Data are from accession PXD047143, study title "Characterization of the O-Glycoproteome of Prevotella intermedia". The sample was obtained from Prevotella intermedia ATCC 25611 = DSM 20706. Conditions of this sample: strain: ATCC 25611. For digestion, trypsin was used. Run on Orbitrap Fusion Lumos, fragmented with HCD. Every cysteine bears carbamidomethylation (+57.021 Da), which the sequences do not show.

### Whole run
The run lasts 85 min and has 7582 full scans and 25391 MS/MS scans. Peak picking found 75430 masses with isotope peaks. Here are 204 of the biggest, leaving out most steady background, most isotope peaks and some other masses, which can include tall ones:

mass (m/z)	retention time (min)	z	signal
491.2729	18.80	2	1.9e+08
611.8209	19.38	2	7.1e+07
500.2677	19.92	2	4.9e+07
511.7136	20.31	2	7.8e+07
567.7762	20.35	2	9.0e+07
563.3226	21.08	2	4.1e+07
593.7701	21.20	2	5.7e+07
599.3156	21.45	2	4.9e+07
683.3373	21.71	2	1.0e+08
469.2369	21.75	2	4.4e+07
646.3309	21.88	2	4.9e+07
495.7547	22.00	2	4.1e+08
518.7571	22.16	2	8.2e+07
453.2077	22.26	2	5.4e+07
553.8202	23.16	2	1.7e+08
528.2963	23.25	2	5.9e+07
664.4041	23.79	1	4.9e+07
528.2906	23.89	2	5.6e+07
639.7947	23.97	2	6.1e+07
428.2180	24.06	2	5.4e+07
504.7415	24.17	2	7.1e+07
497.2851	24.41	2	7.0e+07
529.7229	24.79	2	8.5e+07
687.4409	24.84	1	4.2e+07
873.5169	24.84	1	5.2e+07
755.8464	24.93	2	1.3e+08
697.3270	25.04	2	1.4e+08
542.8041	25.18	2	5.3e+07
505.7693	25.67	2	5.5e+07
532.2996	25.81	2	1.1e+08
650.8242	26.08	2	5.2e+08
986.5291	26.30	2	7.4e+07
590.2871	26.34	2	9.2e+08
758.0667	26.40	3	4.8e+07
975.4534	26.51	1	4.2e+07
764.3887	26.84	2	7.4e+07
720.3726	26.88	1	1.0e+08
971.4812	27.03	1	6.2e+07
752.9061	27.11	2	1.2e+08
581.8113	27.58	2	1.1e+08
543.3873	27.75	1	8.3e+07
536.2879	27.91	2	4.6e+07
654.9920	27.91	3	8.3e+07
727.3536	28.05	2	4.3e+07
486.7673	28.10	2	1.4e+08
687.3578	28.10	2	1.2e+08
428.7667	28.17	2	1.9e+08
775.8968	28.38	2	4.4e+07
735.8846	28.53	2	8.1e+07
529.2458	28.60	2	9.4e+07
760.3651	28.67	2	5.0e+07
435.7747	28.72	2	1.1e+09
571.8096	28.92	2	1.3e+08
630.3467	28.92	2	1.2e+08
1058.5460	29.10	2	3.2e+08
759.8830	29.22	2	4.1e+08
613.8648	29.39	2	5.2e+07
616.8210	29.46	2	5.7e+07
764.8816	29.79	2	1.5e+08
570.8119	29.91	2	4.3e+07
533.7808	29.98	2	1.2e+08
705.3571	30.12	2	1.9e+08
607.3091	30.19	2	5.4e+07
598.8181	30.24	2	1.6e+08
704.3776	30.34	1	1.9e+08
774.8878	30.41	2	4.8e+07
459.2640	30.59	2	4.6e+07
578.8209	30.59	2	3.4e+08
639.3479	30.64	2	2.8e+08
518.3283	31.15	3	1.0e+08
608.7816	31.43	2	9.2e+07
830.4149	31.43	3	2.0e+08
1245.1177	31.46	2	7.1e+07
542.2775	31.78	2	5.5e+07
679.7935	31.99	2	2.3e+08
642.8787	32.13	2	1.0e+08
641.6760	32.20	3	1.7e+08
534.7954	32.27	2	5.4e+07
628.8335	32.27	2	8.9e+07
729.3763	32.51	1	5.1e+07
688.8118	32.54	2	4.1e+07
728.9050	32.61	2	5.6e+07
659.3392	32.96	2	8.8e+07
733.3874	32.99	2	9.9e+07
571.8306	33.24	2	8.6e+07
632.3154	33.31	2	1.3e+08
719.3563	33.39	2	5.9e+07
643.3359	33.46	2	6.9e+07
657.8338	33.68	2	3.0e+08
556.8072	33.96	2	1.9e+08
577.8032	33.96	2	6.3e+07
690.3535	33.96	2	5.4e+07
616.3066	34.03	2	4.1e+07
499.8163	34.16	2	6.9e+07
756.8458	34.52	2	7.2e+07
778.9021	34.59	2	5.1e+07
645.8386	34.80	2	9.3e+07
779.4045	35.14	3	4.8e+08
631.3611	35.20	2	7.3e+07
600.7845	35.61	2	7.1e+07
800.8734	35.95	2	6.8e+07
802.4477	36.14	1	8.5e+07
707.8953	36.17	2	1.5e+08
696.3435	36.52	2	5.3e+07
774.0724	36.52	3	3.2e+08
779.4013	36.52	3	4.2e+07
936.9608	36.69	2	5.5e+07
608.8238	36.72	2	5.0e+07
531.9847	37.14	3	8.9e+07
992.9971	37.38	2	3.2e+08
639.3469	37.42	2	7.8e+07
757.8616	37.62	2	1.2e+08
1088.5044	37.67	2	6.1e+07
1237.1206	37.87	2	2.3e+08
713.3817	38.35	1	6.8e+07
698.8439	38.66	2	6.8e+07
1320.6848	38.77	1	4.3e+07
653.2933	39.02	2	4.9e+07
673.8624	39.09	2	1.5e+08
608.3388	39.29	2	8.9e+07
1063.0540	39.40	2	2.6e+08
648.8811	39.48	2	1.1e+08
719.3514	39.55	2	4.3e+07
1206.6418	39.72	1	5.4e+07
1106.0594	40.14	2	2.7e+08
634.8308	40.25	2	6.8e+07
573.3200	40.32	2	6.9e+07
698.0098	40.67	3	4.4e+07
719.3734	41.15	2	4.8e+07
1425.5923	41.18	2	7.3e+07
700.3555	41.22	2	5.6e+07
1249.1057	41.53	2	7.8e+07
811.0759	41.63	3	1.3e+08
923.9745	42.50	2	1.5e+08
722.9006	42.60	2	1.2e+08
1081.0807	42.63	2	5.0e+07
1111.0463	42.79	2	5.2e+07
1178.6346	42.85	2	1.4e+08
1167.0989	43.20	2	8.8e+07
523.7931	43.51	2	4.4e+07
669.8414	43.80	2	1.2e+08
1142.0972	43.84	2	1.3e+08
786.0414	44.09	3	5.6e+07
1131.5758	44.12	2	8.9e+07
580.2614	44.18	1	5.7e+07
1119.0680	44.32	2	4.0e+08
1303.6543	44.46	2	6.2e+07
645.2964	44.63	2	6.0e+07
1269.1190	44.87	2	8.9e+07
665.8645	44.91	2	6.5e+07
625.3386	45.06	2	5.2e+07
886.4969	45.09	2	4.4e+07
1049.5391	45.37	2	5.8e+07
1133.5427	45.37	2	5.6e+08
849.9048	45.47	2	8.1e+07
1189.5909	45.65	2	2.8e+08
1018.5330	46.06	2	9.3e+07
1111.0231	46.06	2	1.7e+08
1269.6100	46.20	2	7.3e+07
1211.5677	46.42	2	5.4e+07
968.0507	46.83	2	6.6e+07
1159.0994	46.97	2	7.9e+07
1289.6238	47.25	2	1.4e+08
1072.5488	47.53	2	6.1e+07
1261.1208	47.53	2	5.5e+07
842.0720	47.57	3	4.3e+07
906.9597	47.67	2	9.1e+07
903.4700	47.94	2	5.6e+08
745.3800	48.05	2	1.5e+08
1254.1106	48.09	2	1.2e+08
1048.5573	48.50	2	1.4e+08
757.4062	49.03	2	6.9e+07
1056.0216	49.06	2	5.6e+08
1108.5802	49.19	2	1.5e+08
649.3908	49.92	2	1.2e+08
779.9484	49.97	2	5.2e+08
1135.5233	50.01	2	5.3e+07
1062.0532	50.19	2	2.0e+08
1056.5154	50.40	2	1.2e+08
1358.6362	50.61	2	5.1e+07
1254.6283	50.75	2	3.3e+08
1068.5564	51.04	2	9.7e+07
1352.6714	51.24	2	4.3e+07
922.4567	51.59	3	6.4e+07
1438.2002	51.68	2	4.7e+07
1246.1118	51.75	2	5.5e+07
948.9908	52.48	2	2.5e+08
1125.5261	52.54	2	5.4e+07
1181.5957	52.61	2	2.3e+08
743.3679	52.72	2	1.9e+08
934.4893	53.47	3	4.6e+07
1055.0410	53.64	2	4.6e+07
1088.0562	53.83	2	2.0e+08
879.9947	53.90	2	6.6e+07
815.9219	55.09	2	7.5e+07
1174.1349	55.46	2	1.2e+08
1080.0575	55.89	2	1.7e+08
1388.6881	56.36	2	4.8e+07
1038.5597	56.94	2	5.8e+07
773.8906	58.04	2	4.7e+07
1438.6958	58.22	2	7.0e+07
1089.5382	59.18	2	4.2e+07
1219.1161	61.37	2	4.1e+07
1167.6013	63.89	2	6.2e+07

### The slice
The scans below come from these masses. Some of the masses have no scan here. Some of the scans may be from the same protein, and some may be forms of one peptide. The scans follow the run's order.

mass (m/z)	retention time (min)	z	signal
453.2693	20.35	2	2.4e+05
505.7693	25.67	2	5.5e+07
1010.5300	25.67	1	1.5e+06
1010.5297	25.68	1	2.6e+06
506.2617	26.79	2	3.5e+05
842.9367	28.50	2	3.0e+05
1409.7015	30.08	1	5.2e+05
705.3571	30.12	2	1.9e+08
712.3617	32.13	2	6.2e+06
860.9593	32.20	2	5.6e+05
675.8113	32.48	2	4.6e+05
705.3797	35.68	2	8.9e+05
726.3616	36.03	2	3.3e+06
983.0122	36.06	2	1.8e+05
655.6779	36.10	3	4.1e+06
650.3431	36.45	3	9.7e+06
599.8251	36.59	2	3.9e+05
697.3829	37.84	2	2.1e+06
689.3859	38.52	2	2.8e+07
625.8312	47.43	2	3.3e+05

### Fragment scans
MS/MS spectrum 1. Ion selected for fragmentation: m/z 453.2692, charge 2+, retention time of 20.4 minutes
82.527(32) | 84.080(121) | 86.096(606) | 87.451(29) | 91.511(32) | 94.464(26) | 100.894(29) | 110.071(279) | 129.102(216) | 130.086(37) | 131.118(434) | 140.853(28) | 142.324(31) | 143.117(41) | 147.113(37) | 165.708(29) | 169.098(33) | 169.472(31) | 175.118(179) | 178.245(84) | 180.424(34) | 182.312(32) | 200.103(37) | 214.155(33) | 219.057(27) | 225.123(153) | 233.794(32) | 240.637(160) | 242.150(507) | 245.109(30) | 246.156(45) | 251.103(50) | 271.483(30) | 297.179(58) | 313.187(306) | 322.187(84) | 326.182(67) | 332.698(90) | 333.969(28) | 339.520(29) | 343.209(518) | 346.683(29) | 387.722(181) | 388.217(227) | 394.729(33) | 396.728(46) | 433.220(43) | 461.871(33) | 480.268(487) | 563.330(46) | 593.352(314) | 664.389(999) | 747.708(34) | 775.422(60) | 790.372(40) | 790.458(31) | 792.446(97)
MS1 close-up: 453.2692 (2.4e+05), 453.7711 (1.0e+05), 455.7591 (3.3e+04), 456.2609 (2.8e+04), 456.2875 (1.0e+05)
Ion assignments:
- y1, 175.118
- y2, 246.156
- y3, 343.209
- y4, 480.268
- y4^2, 240.637
- y5, 593.352
- y5^2, 297.179
- y6, 664.389
- y6^2, 332.698
- y7, 792.446
- y7^2, 396.728
- b2, 242.150
- b3, 313.187
- b5, 563.330
- y3-17, 326.182
- y7-17, 775.422
- y7-17^2, 388.217
- b2-17, 225.123
- a2, 214.155
- internal PA, 169.098
- internal QA, 200.103
- internal AIH, 322.187
- imm(L/I), 86.096
- imm(H), 110.071
Sequence: LQAIHPAR, very high

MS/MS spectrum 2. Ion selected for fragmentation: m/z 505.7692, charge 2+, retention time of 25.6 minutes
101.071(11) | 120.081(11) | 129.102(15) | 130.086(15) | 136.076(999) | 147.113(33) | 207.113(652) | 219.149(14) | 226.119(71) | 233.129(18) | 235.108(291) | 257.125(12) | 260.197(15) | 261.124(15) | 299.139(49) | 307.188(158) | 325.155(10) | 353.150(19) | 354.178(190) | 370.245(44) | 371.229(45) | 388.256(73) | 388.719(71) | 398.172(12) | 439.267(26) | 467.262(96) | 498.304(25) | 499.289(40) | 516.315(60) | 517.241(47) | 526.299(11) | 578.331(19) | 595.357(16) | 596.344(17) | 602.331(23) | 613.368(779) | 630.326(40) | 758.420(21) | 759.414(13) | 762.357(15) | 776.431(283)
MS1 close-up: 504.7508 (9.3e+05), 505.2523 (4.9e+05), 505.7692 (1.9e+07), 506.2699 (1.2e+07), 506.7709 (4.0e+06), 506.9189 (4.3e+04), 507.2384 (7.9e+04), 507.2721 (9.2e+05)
Ion assignments:
- y1, 147.113
- y2, 260.197
- y3, 388.256
- y4, 516.315
- y5, 613.368
- y5^2, 307.188
- y6, 776.431
- y6^2, 388.719
- b2, 235.108
- b3, 398.172
- y1-18, 129.102
- y1-17, 130.086
- y3-18, 370.245
- y3-17, 371.229
- y4-18, 498.304
- y4-17, 499.289
- y5-17, 596.344
- a2, 207.113
- internal PQ, 226.119
- internal YP-28, 233.129
- internal QQ, 257.125
- internal YP, 261.124
- internal PQQ, 354.178
- internal PQQI, 467.262
- internal YPQQ, 517.241
- imm(Q), 101.071
- imm(Y), 136.076
Sequence: AYYPQQIK, very high

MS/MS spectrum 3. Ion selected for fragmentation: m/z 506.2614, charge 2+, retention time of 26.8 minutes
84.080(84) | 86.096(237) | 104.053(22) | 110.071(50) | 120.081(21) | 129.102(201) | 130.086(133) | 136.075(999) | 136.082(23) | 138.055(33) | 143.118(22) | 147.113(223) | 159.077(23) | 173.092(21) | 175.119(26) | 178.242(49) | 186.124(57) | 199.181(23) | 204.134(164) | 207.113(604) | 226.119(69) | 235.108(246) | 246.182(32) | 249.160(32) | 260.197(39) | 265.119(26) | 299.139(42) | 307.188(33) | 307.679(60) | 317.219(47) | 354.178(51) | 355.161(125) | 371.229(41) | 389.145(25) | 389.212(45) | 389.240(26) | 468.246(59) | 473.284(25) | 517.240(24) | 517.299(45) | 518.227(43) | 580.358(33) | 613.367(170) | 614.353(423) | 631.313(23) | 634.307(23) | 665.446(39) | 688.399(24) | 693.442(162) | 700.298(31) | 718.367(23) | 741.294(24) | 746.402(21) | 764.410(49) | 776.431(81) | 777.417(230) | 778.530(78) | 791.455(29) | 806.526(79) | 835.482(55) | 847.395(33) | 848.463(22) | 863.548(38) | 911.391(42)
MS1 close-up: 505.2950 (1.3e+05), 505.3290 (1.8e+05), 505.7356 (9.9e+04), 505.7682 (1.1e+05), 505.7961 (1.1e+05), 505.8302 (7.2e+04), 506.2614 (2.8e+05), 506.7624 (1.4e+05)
Compared with scan 2, the neutral mass is about 0.98 Da heavier. Recurring here: scan 2's b2, y1 and y2. Shifted by that mass, divided by the ion's charge: that scan's y3 to 389.240, y4 to 517.299, y5 to 614.353, y5^2 to 307.679, y6 to 777.417.
Ion assignments:
- y1, 147.113
- y2, 260.197
- y3, 389.240
- y4, 517.299
- y5, 614.353
- y5^2, 307.679
- y6, 777.417
- y6^2, 389.212
- b2, 235.108
- y1-18, 129.102
- y1-17, 130.086
- y3-18, 371.229
- b7-18, 847.395
- a2, 207.113
- internal PQ, 226.119
- internal PQQ(+0.98), 355.161
- internal PQQ(+0.98)I, 468.246
- internal YPQQ(+0.98), 518.227
- imm(K-17), 84.080
- imm(L/I), 86.096
- imm(Y), 136.075
Sequence: AYYPQQ(+0.98)IK, high; AYYPQ(+0.98)QIK, very low
These differ only in where the modification sits.

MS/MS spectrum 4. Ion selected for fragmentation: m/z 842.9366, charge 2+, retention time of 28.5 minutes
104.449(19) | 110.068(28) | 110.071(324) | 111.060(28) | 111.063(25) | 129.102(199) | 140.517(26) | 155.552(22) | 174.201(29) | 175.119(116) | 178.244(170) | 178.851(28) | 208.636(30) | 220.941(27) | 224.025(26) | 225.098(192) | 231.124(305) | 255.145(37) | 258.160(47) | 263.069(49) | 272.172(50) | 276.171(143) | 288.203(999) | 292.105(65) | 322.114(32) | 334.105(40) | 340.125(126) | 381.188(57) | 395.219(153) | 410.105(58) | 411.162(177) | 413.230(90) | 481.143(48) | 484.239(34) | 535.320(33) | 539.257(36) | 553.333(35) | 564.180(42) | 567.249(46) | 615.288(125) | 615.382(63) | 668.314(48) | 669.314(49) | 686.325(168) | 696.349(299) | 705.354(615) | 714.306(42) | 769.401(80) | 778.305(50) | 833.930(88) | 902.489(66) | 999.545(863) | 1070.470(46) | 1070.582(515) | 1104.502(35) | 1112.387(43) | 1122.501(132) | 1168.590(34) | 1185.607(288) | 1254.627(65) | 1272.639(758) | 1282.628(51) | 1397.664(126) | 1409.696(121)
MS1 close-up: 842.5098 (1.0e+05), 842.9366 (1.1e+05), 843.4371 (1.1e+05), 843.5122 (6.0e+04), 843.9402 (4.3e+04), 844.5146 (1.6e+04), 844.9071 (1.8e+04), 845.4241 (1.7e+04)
Ion assignments:
- y1, 175.119
- y2, 288.203
- y5, 615.382
- y8, 902.489
- y9, 999.545
- y10, 1070.582
- y11, 1185.607
- y12, 1272.639
- y13, 1409.696
- y13^2, 705.354
- y14^2, 769.401
- b2, 276.171
- b3, 413.230
- b5, 615.288
- b6, 686.325
- b12, 1282.628
- b13, 1397.664
- y11-17, 1168.590
- y12-18, 1254.627
- y13-18^2, 696.349
- b2-18, 258.160
- b3-18, 395.219
- b6-18, 668.314
- precursor-18^2, 833.930
- internal HS, 225.098
- internal HSD-18, 322.114
- internal HSD, 340.125
- internal HSDA, 411.162
- internal PSAEV, 484.239
- imm(H), 110.071
Sequence: FKHSDAPSAEVIDLR, very high

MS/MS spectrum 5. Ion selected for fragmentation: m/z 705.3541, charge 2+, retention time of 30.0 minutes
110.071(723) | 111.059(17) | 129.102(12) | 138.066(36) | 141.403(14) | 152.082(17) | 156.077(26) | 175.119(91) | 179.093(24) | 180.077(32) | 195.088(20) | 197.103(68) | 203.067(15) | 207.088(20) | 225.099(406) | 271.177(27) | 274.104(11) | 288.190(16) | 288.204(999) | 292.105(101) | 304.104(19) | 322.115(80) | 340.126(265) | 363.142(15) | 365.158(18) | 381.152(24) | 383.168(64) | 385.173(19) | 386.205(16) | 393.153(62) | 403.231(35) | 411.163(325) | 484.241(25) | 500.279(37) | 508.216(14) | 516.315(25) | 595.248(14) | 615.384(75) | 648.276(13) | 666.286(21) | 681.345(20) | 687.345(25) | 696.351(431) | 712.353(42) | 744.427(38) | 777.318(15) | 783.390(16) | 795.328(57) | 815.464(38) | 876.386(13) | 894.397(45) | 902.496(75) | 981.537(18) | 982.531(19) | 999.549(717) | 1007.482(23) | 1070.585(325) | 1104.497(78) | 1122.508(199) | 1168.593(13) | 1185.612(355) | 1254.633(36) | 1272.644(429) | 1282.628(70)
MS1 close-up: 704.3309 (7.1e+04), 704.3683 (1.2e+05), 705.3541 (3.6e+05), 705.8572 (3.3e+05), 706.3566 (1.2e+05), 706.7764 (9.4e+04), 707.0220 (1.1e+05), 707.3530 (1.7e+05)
Compared with scan 4, the neutral mass is about 275.16 Da lighter. The peaks in common include that scan's y1, y2, y5, y8, y9, y10, y11 and y12. Shifted by that mass: that scan's b5 to 340.126 (b3 here), b6 to 411.163 (b4 here), b12 to 1007.482 (b10 here), b13 to 1122.508 (b11 here).
Ion assignments:
- y1, 175.119
- y2, 288.204
- y3, 403.231
- y4, 516.315
- y5, 615.384
- y6, 744.427
- y7, 815.464
- y8, 902.496
- y9, 999.549
- y9^2, 500.279
- y10, 1070.585
- y11, 1185.612
- y12, 1272.644
- b2, 225.099
- b3, 340.126
- b4, 411.163
- b5, 508.216
- b6, 595.248
- b7, 666.286
- b8, 795.328
- b9, 894.397
- b10, 1007.482
- b11, 1122.508
- y2-17, 271.177
- y3-17, 386.205
- y9-18, 981.537
- y9-17, 982.531
- y11-17, 1168.593
- y12-18, 1254.633
- b2-18, 207.088
- b3-18, 322.115
- b4-18, 393.153
- b7-18, 648.276
- b8-18, 777.318
- b9-18, 876.386
- b11-18, 1104.497
- a2, 197.103
- a4, 383.168
- precursor-18^2, 696.351
- internal SD, 203.067
- internal SDA, 274.104
- internal PSAE, 385.173
- internal PSAEV, 484.241
- imm(H), 110.071
Sequence: HSDAPSAEVIDLR, very high

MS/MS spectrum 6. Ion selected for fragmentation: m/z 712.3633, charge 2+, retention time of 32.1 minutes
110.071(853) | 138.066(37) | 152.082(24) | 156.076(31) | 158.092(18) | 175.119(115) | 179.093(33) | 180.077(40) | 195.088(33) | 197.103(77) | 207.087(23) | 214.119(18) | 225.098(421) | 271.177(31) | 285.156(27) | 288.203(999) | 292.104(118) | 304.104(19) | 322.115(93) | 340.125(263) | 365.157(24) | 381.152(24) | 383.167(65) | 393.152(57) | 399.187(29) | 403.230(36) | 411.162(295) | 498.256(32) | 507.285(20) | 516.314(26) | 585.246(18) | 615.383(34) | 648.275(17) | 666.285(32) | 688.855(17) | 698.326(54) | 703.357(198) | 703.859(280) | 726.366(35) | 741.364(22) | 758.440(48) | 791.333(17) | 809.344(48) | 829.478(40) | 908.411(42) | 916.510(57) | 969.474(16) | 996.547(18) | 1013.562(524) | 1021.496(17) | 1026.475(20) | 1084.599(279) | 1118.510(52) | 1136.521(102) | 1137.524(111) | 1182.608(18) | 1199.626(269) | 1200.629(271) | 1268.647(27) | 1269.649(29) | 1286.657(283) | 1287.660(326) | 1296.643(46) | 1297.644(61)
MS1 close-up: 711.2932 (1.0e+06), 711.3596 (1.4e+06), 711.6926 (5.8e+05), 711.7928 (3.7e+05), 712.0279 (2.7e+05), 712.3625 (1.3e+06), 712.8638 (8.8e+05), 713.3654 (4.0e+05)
Compared with scan 5, the neutral mass is about 14.02 Da heavier. Shared peaks include that scan's b3, b4, b7, y1, y2, y3, y4 and y5. Shifted by that mass: scan 5's b8 to 809.344, b9 to 908.411, b10 to 1021.496, b11 to 1136.521, y6 to 758.440.
Ion assignments:
- y1, 175.119
- y2, 288.203
- y3, 403.230
- y4, 516.314
- y5, 615.383
- y6, 758.440
- y7, 829.478
- y8, 916.510
- y9, 1013.562
- y9^2, 507.285
- y10, 1084.599
- y11, 1199.626
- y12, 1286.657
- b2, 225.098
- b3, 340.125
- b4, 411.162
- b7, 666.285
- b8, 809.344
- b9, 908.411
- b10, 1021.496
- b11, 1136.521
- y1-17, 158.092
- y2-17, 271.177
- y11-17, 1182.608
- y12-18, 1268.647
- b2-18, 207.087
- b3-18, 322.115
- b4-18, 393.152
- b7-18, 648.275
- b8-18, 791.333
- b11-18, 1118.510
- a2, 197.103
- a4, 383.167
- precursor-18^2, 703.357
- internal PSAE(+14.02), 399.187
- internal PSAE(+14.02)V, 498.256
- imm(H), 110.071
- precursor-18^2 M+1, 703.859
- b11 M+1, 1137.524
- y11 M+1, 1200.629
- y12-18 M+1, 1269.649
- y12 M+1, 1287.660
Sequence: HSDAPSAE(+14.02)VIDLR, high

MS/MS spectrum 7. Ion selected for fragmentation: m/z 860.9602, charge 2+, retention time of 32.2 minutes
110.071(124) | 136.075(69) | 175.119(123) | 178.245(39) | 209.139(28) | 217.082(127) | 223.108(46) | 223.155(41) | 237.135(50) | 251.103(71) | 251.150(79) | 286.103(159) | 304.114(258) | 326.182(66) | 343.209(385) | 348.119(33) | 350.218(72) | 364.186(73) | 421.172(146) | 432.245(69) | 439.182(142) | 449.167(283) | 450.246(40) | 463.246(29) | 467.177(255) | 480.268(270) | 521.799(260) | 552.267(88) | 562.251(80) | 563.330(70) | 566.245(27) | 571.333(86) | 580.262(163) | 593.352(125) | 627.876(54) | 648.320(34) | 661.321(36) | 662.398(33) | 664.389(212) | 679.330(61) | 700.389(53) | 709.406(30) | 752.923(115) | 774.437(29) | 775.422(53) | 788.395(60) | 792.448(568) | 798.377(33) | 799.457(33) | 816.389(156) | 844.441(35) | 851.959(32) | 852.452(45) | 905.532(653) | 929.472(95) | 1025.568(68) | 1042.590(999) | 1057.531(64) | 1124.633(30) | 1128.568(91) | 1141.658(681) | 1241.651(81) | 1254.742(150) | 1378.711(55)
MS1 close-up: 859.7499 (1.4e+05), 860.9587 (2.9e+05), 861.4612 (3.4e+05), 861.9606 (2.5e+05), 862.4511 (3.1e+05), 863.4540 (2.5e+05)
Relative to scan 1, this peptide measures about 815.38 Da heavier. Shared peaks include scan 1's y1, y3, y4, y5, y6 and y7. Shifted by that mass: that scan's b2 to 1057.531 (b9 here), b3 to 1128.568 (b10 here), b5 to 1378.711 (b12 here).
Ion assignments:
- y1, 175.119
- y3, 343.209
- y4, 480.268
- y5, 593.352
- y6, 664.389
- y7, 792.448
- y8, 905.532
- y9, 1042.590
- y9^2, 521.799
- y10, 1141.658
- y10^2, 571.333
- y11, 1254.742
- y11^2, 627.876
- y12^2, 709.406
- y13^2, 752.923
- b2, 217.082
- b3, 304.114
- b4, 467.177
- b5, 580.262
- b6, 679.330
- b7, 816.389
- b8, 929.472
- b9, 1057.531
- b10, 1128.568
- b11, 1241.651
- b12, 1378.711
- y3-17, 326.182
- y4-17, 463.246
- y7-17, 775.422
- y9-17, 1025.568
- y10-17, 1124.633
- b3-18, 286.103
- b4-18, 449.167
- b5-18, 562.251
- b6-18, 661.321
- b7-18, 798.377
- a4, 439.182
- a5, 552.267
- a7, 788.395
- precursor-18^2, 851.959
- precursor-17^2, 852.452
- internal VH-28, 209.139
- internal SY-28, 223.108
- internal HL-28, 223.155
- internal VH, 237.135
- internal SY, 251.103
- internal HL, 251.150
- internal IVH, 350.218
- internal SYI, 364.186
- internal HLQA, 450.246
- imm(H), 110.071
- imm(Y), 136.075
Sequence: TDSYIVHLQAIHPAR, very high

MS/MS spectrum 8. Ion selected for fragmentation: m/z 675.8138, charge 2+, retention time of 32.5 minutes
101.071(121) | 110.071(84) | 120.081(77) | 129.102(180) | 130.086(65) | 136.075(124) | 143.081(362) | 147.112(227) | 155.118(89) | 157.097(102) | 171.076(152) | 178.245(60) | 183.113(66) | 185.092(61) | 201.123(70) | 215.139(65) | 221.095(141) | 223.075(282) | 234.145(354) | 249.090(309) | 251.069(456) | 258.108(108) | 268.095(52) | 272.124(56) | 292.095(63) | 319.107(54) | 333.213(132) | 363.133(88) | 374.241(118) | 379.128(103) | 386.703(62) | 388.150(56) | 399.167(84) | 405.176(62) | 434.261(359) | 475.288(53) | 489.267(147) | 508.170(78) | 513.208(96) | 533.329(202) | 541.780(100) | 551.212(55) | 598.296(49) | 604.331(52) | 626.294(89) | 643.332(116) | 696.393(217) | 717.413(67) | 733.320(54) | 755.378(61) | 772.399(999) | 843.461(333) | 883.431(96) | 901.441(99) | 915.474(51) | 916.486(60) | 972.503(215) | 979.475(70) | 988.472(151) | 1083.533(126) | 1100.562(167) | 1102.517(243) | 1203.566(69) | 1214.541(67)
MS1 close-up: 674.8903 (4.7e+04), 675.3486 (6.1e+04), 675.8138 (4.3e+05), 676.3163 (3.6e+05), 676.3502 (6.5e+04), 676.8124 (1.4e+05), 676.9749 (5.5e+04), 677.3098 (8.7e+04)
Ion assignments:
- y1, 147.112
- y2, 234.145
- y3, 333.213
- y4, 434.261
- y5, 533.329
- y6, 696.393
- y7, 843.461
- y8, 972.503
- y9, 1100.562
- b2, 251.069
- b3, 379.128
- b4, 508.170
- y1-18, 129.102
- y1-17, 130.086
- y9-17, 1083.533
- y9-18^2, 541.780
- a2, 223.075
- internal VT-18, 183.113
- internal VT, 201.123
- internal QE, 258.108
- internal M(+31.99)Q, 292.095
- internal QEF, 405.176
- imm(Q), 101.071
- imm(F), 120.081
- imm(Y), 136.075
Sequence: SM(+31.99)QEFYVTVSK, high

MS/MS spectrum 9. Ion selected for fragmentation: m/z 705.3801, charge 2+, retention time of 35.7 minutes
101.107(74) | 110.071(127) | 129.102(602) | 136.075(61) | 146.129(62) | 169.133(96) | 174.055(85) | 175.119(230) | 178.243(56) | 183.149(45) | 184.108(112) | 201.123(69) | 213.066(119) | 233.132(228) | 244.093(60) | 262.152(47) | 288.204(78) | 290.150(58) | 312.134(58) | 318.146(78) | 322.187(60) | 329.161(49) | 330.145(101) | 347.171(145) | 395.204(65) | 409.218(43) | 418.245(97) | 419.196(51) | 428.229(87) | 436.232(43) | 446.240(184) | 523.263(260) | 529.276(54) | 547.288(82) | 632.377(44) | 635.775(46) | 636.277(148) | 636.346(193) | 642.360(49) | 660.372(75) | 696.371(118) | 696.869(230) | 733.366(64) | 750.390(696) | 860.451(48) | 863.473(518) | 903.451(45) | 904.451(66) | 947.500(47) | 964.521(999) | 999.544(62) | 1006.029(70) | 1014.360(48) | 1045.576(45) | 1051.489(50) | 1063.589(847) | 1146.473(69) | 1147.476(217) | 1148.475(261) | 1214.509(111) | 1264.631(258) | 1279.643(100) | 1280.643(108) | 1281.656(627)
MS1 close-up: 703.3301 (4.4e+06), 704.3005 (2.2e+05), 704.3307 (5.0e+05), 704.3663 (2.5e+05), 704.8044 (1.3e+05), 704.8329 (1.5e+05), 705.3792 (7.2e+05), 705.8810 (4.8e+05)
Ion assignments:
- y1, 175.119
- y2, 322.187
- y3, 436.232
- y4, 523.263
- y5, 636.346
- y6, 750.390
- y7, 863.473
- y8, 964.521
- y9, 1063.589
- y10, 1281.656
- b2, 347.171
- b3, 446.240
- b4, 547.288
- b5, 660.372
- y6-17, 733.366
- y8-17, 947.500
- y9-18, 1045.576
- y10-17, 1264.631
- b2-18, 329.161
- b2-17, 330.145
- b3-18, 428.229
- b4-18, 529.276
- b5-18, 642.360
- a1, 101.107
- a3, 418.245
- a5, 632.377
- precursor-18^2, 696.371
- precursor-17^2, 696.869
- internal VT, 201.123
- internal W(+31.99)V-28, 290.150
- internal W(+31.99)V, 318.146
- internal W(+31.99)VT, 419.196
Sequence: KW(+31.99)VTINISNFR, high

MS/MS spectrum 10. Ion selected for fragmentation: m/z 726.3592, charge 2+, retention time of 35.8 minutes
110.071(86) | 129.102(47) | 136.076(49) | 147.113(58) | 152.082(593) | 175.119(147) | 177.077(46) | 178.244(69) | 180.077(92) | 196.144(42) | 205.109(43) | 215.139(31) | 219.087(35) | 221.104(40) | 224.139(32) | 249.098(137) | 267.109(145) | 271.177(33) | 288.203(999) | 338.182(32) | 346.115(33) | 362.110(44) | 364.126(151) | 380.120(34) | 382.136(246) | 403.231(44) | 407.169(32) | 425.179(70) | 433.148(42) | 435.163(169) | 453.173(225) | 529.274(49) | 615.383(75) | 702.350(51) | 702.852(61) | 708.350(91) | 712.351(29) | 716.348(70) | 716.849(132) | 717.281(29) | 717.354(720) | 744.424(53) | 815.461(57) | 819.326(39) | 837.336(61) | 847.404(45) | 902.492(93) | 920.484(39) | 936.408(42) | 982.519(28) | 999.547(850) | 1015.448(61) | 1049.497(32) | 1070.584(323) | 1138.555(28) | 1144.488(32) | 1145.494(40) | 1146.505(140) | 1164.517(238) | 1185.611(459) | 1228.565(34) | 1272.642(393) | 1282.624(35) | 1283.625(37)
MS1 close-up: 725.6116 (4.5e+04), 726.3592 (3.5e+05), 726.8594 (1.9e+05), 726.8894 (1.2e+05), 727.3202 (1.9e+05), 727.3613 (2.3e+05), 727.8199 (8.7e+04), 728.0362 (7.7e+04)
Compared with scan 5, this peptide measures about 42.01 Da heavier. The peaks in common include that scan's y5, y6, y7, y8, y9, y10, y11 and y12. Shifted by that mass: that scan's b2 to 267.109, b3 to 382.136, b4 to 453.173, b8 to 837.336, b9 to 936.408.
Ion assignments:
- y1, 175.119
- y2, 288.203
- y3, 403.231
- y5, 615.383
- y6, 744.424
- y7, 815.461
- y8, 902.492
- y9, 999.547
- y10, 1070.584
- y11, 1185.611
- y12, 1272.642
- b1, 180.077
- b2, 267.109
- b3, 382.136
- b4, 453.173
- b8, 837.336
- b9, 936.408
- b10, 1049.497
- b11, 1164.517
- y2-17, 271.177
- y9-17, 982.519
- b2-18, 249.098
- b3-18, 364.126
- b4-18, 435.163
- b8-18, 819.326
- b11-18, 1146.505
- a1, 152.082
- a4, 425.179
- precursor-18^2, 717.354
- imm(H), 110.071
Sequence: (+42.01)-HSDAPSAEVIDLR, high

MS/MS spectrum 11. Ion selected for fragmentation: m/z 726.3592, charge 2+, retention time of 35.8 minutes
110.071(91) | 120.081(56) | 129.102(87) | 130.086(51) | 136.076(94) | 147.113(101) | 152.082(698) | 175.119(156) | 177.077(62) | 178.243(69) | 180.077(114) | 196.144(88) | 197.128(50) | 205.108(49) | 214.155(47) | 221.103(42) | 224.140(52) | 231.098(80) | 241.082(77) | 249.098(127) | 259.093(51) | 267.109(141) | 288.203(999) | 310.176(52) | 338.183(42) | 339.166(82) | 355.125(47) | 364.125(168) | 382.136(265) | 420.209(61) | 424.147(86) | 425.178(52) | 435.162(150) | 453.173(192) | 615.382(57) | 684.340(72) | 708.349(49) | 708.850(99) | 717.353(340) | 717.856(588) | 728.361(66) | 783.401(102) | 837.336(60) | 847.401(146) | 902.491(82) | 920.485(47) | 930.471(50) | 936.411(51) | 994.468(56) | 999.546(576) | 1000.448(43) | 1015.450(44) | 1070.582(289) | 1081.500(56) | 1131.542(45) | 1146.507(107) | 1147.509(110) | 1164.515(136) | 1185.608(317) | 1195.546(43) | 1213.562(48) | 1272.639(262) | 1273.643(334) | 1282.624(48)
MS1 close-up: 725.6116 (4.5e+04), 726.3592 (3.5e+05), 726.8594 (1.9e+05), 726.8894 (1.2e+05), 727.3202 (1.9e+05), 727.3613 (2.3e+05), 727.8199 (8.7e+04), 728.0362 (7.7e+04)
The same precursor as scan 10 and at about the same time. Recurring here: that scan's y1, y2, y5, y8, y9, y10, y11 and y12.
Ion assignments:
- y1, 175.119
- y2, 288.203
- y5, 615.382
- y8, 902.491
- y9, 999.546
- y10, 1070.582
- y11, 1185.608
- y12, 1272.639
- b1, 180.077
- b2, 267.109
- b3, 382.136
- b4, 453.173
- b8, 837.336
- b9, 936.411
- b11, 1164.515
- b2-18, 249.098
- b3-18, 364.125
- b4-18, 435.162
- b11-18, 1146.507
- a1, 152.082
- a4, 425.178
- precursor-18^2, 717.353
- imm(H), 110.071
- precursor-18^2 M+1, 717.856
- b11-18 M+1, 1147.509
- y12 M+1, 1273.643
Sequence: (+42.01)-HSDAPSAEVIDLR, high

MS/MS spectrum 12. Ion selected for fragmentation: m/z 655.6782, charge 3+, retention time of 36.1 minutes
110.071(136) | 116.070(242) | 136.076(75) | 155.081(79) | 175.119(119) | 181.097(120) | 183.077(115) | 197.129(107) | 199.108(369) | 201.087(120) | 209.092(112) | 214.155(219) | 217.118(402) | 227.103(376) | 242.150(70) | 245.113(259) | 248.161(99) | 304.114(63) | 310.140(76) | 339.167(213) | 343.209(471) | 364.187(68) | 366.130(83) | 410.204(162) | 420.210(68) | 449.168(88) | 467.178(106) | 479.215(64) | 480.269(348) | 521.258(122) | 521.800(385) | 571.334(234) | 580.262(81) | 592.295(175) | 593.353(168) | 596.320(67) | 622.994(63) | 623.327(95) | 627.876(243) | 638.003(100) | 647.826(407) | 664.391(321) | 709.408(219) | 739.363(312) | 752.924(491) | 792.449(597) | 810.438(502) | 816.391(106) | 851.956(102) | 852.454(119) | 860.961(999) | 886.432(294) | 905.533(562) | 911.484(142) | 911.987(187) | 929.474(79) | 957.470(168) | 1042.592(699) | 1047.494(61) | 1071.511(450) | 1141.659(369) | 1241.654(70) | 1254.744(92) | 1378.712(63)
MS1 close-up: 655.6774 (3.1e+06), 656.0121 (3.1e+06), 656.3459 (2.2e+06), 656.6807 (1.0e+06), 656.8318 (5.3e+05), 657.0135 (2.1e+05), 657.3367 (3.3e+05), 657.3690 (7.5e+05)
Against scan 7, the neutral mass is about 244.11 Da heavier. Shared peaks include scan 7's y9, y9^2, y10, y10^2, y11, y11^2, y12^2 and y13^2.
Ion assignments:
- y1, 175.119
- y3, 343.209
- y4, 480.269
- y5, 593.353
- y6, 664.391
- y7, 792.449
- y8, 905.533
- y9, 1042.592
- y9^2, 521.800
- y10, 1141.659
- y10^2, 571.334
- y11, 1254.744
- y11^2, 627.876
- y12^2, 709.408
- y13^2, 752.924
- y14^2, 810.438
- y15^2, 860.961
- y16^2, 911.484
- b2, 245.113
- y15-18^2, 851.956
- y15-17^2, 852.454
- b2-18, 227.103
- a1, 116.070
- a2, 217.118
- internal LQ-28, 214.155
- internal LQ, 242.150
- internal TDS, 304.114
- internal SYI, 364.187
- internal DSY, 366.130
- internal TDSY, 467.178
- internal DSYI, 479.215
- imm(H), 110.071
- imm(Y), 136.076
- y16^2 M+1, 911.987
Sequence: (+42.01)-TTTDSYIVHLQAIHPAR, high

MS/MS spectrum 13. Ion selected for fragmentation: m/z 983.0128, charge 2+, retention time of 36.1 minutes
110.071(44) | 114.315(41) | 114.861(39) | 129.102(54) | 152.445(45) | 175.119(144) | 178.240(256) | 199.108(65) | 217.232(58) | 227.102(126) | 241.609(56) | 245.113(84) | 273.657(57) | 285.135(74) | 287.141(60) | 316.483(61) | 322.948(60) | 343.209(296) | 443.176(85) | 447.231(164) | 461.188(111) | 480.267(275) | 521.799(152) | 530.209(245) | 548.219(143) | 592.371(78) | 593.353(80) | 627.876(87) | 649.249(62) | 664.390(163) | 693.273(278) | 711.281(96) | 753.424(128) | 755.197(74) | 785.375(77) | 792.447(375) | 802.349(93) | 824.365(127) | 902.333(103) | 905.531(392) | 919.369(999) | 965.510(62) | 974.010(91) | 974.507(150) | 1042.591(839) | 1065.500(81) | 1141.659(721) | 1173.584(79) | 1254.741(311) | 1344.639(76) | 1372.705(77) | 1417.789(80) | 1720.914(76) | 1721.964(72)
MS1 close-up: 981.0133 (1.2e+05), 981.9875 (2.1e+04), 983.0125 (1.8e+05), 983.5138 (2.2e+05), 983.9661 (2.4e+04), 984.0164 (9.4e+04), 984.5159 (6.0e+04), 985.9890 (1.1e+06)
The same neutral mass as scan 12, in a different charge state and at about the same time. Shared peaks include scan 12's y6, y7, y8, y9, y9^2, y10, y11 and y11^2.
Ion assignments:
- y1, 175.119
- y3, 343.209
- y4, 480.267
- y5, 593.353
- y6, 664.390
- y7, 792.447
- y8, 905.531
- y9, 1042.591
- y9^2, 521.799
- y10, 1141.659
- y11, 1254.741
- y11^2, 627.876
- y15, 1720.914
- b2, 245.113
- b4, 461.188
- b5, 548.219
- b6, 711.281
- b7, 824.365
- b10, 1173.584
- b2-18, 227.102
- b4-18, 443.176
- b5-18, 530.209
- b6-18, 693.273
- precursor-18^2, 974.010
- precursor-17^2, 974.507
- imm(H), 110.071
Sequence: (+42.01)-TTTDSYIVHLQAIHPAR, high

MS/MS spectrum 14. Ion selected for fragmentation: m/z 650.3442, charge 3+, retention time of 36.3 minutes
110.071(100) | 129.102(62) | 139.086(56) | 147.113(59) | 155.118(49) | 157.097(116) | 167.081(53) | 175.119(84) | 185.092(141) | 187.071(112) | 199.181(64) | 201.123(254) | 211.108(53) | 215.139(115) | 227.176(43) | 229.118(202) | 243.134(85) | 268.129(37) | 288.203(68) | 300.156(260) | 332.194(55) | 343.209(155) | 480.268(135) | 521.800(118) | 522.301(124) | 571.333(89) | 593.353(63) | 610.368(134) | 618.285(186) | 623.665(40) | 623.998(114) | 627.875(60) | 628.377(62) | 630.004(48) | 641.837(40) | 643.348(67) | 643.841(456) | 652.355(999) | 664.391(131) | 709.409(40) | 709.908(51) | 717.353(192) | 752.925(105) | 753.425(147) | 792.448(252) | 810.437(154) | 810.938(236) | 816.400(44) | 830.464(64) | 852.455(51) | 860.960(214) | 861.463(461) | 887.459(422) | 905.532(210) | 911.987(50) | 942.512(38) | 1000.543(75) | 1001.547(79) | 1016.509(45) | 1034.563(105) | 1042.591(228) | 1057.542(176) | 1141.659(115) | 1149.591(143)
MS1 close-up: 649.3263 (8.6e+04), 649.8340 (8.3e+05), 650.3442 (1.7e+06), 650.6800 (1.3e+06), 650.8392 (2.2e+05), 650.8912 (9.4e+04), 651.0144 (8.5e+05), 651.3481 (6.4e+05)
Against scan 13, this peptide measures about 16.00 Da lighter. The peaks in common include that scan's y5, y6, y7, y8, y9, y9^2, y10 and y11^2. Moved by the same mass: scan 13's b2 to 229.118.
Ion assignments:
- y1, 175.119
- y3, 343.209
- y4, 480.268
- y5, 593.353
- y6, 664.391
- y7, 792.448
- y8, 905.532
- y9, 1042.591
- y9^2, 521.800
- y10, 1141.659
- y10^2, 571.333
- y11^2, 627.875
- y12^2, 709.409
- y13^2, 752.925
- y14^2, 810.437
- y15^2, 860.960
- b2, 229.118
- b2-18, 211.108
- a2, 201.123
- imm(H), 110.071
- y9^2 M+1, 522.301
- y11^2 M+1, 628.377
- y12^2 M+1, 709.908
- y13^2 M+1, 753.425
- y14^2 M+1, 810.938
Sequence: (+26.02)-TTTDSYIVHLQAIHPAR, moderate

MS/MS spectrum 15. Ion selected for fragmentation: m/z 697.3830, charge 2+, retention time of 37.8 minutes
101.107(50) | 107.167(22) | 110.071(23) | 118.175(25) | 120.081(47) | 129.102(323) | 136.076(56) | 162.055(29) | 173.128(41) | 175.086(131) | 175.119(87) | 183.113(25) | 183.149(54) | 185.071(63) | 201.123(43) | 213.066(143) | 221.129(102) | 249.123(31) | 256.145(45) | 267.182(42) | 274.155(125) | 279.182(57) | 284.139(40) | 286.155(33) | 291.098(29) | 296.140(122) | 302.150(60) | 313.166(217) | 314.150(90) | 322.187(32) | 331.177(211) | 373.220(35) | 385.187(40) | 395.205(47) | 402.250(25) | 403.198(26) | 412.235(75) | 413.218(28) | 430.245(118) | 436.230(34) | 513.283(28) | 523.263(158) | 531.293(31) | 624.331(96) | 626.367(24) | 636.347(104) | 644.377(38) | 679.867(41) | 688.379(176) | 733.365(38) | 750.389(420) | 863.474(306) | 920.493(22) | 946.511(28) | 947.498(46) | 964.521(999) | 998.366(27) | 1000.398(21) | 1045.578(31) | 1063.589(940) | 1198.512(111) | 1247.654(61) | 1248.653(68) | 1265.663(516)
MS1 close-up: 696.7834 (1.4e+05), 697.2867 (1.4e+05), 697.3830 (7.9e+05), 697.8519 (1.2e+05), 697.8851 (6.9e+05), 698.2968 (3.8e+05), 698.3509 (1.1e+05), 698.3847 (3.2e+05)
Compared with scan 9, the neutral mass is about 15.99 Da lighter. The peaks in common include scan 9's y2, y3, y4, y5, y6, y7, y8 and y9. Moved by the same mass: scan 9's b2 to 331.177, b3 to 430.245, b4 to 531.293, b5 to 644.377, y10 to 1265.663.
Ion assignments:
- y1, 175.119
- y2, 322.187
- y3, 436.230
- y4, 523.263
- y5, 636.347
- y6, 750.389
- y7, 863.474
- y8, 964.521
- y9, 1063.589
- y10, 1265.663
- b2, 331.177
- b3, 430.245
- b4, 531.293
- b5, 644.377
- y6-17, 733.365
- y8-18, 946.511
- y8-17, 947.498
- y9-18, 1045.578
- y10-18, 1247.654
- y10-18^2, 624.331
- b2-18, 313.166
- b2-17, 314.150
- b3-18, 412.235
- b3-17, 413.218
- b4-18, 513.283
- b5-18, 626.367
- a1, 101.107
- a3, 402.250
- precursor-18^2, 688.379
- internal VT-28, 173.128
- internal VT-18, 183.113
- internal VT, 201.123
- internal W(+15.99)V-28, 274.155
- internal W(+15.99)V, 302.150
- internal W(+15.99)VT-18, 385.187
- internal W(+15.99)VT, 403.198
- imm(F), 120.081
- y10-18 M+1, 1248.653
Sequence: KW(+15.99)VTINISNFR, high

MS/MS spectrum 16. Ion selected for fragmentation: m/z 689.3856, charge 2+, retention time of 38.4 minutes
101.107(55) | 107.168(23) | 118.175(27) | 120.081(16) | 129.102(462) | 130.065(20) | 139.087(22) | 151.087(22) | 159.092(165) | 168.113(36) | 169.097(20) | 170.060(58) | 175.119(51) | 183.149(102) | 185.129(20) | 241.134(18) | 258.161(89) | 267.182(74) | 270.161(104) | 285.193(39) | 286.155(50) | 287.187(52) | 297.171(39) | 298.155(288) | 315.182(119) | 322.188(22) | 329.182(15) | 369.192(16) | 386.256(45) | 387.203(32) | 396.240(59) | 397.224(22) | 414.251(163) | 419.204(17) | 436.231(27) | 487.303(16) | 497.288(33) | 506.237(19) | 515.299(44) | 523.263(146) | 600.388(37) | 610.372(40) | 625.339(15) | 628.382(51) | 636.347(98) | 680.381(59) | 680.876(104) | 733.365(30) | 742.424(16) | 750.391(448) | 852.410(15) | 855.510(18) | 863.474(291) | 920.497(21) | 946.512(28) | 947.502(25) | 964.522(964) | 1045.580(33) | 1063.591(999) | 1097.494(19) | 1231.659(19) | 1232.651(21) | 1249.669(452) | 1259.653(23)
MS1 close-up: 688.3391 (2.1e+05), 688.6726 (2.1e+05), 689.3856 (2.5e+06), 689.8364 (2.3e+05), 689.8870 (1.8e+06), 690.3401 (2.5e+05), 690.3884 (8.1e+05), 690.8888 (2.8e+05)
Compared with scan 15, the neutral mass is about 15.99 Da lighter. The peaks in common include scan 15's y2, y3, y4, y5, y6, y7, y8 and y9. Shifted by that mass: scan 15's b2 to 315.182, b3 to 414.251, b4 to 515.299, b5 to 628.382, y10 to 1249.669.
Ion assignments:
- y1, 175.119
- y2, 322.188
- y3, 436.231
- y4, 523.263
- y5, 636.347
- y6, 750.391
- y7, 863.474
- y8, 964.522
- y9, 1063.591
- y10, 1249.669
- y10^2, 625.339
- b2, 315.182
- b3, 414.251
- b4, 515.299
- b5, 628.382
- b6, 742.424
- b7, 855.510
- y3-17, 419.204
- y4-17, 506.237
- y6-17, 733.365
- y8-18, 946.512
- y8-17, 947.502
- y9-18, 1045.580
- y10-18, 1231.659
- y10-17, 1232.651
- b2-18, 297.171
- b2-17, 298.155
- b3-18, 396.240
- b3-17, 397.224
- b4-18, 497.288
- b5-18, 610.372
- a1, 101.107
- a2, 287.187
- a3, 386.256
- a4, 487.303
- a5, 600.388
- precursor-18^2, 680.381
- precursor-17^2, 680.876
- internal WV-28, 258.161
- internal WV, 286.155
- internal TIN, 329.182
- internal WVT-18, 369.192
- internal WVT, 387.203
- imm(F), 120.081
- imm(W), 159.092
Sequence: KWVTINISNFR, very high

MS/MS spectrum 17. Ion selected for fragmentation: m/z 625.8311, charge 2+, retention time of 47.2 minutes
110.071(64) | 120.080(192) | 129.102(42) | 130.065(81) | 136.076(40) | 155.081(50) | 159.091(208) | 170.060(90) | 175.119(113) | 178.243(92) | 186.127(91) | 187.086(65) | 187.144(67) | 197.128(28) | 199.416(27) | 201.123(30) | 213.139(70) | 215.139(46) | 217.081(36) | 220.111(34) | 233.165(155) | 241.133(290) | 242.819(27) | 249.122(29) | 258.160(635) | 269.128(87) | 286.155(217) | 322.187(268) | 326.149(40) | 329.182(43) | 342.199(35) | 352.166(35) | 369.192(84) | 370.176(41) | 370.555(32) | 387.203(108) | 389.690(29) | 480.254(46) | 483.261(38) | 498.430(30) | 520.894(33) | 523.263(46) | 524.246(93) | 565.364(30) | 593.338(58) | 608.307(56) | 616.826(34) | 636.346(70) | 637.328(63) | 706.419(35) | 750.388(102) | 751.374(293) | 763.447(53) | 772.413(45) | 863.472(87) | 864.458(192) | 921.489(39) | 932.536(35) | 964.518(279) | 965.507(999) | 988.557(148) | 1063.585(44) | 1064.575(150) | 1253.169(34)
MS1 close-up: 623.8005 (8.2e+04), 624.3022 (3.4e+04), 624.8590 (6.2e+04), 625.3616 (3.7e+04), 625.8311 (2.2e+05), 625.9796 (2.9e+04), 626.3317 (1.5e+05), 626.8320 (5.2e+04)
Ion assignments:
- y1, 175.119
- y2, 322.187
- y4, 523.263
- y5, 636.346
- y6, 751.374
- y7, 864.458
- y8, 965.507
- y8^2, 483.261
- y9, 1064.575
- b2, 286.155
- b3, 387.203
- b3-18, 369.192
- a2, 258.160
- precursor-18^2, 616.826
- internal TI-28, 187.144
- internal TI-18, 197.128
- internal VT, 201.123
- internal TI, 215.139
- imm(F), 120.080
- imm(W), 159.091
Sequence: WVTIN(+0.98)ISNFR, low; WVTINISN(+0.98)FR, low
These differ only in where the modification sits.

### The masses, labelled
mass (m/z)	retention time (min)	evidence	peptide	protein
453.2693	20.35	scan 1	LQAIHPAR	Cell envelope biogenesis protein LolA (A0A2M8TQ75)
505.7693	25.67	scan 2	AYYPQQIK	Cell envelope biogenesis protein LolA (A0A2M8TQ75)
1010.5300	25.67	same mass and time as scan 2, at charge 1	AYYPQQIK	Cell envelope biogenesis protein LolA (A0A2M8TQ75)
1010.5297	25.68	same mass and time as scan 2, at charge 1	AYYPQQIK	Cell envelope biogenesis protein LolA (A0A2M8TQ75)
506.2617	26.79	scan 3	AYYPQQ(+0.98)IK (site uncertain)	Cell envelope biogenesis protein LolA (A0A2M8TQ75)
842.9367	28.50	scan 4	FKHSDAPSAEVIDLR	Cell envelope biogenesis protein LolA (A0A2M8TQ75)
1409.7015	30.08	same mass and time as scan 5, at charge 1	HSDAPSAEVIDLR	Cell envelope biogenesis protein LolA (A0A2M8TQ75)
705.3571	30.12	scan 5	HSDAPSAEVIDLR	Cell envelope biogenesis protein LolA (A0A2M8TQ75)
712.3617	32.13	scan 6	HSDAPSAE(+14.02)VIDLR	Cell envelope biogenesis protein LolA (A0A2M8TQ75)
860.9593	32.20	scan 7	TDSYIVHLQAIHPAR	Cell envelope biogenesis protein LolA (A0A2M8TQ75)
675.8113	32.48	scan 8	SM(+31.99)QEFYVTVSK	Cell envelope biogenesis protein LolA (A0A2M8TQ75)
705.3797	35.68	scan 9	KW(+31.99)VTINISNFR	Cell envelope biogenesis protein LolA (A0A2M8TQ75)
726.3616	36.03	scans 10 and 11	(+42.01)-HSDAPSAEVIDLR	Cell envelope biogenesis protein LolA (A0A2M8TQ75)
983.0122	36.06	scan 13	(+42.01)-TTTDSYIVHLQAIHPAR	Cell envelope biogenesis protein LolA (A0A2M8TQ75)
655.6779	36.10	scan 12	(+42.01)-TTTDSYIVHLQAIHPAR	Cell envelope biogenesis protein LolA (A0A2M8TQ75)
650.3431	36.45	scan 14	(+26.02)-TTTDSYIVHLQAIHPAR (uncertain)	Cell envelope biogenesis protein LolA (A0A2M8TQ75), if the peptide is right
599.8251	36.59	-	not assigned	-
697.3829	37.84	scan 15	KW(+15.99)VTINISNFR	Cell envelope biogenesis protein LolA (A0A2M8TQ75)
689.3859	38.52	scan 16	KWVTINISNFR	Cell envelope biogenesis protein LolA (A0A2M8TQ75)
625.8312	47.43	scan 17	WVTIN(+0.98)ISNFR (site uncertain)	Cell envelope biogenesis protein LolA (A0A2M8TQ75)

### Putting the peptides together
- Scans 1, 2, 3, 4, 5, 6, 7, 8, 9, 10, 11, 12, 13, 15, 16 and 17: 9 peptides of Cell envelope biogenesis protein LolA (CTM58_10055, A0A2M8TQ75). These scans cover residues 127-162, 168-178 and 189-203 of its 203 residues. Scan 14 may belong here too.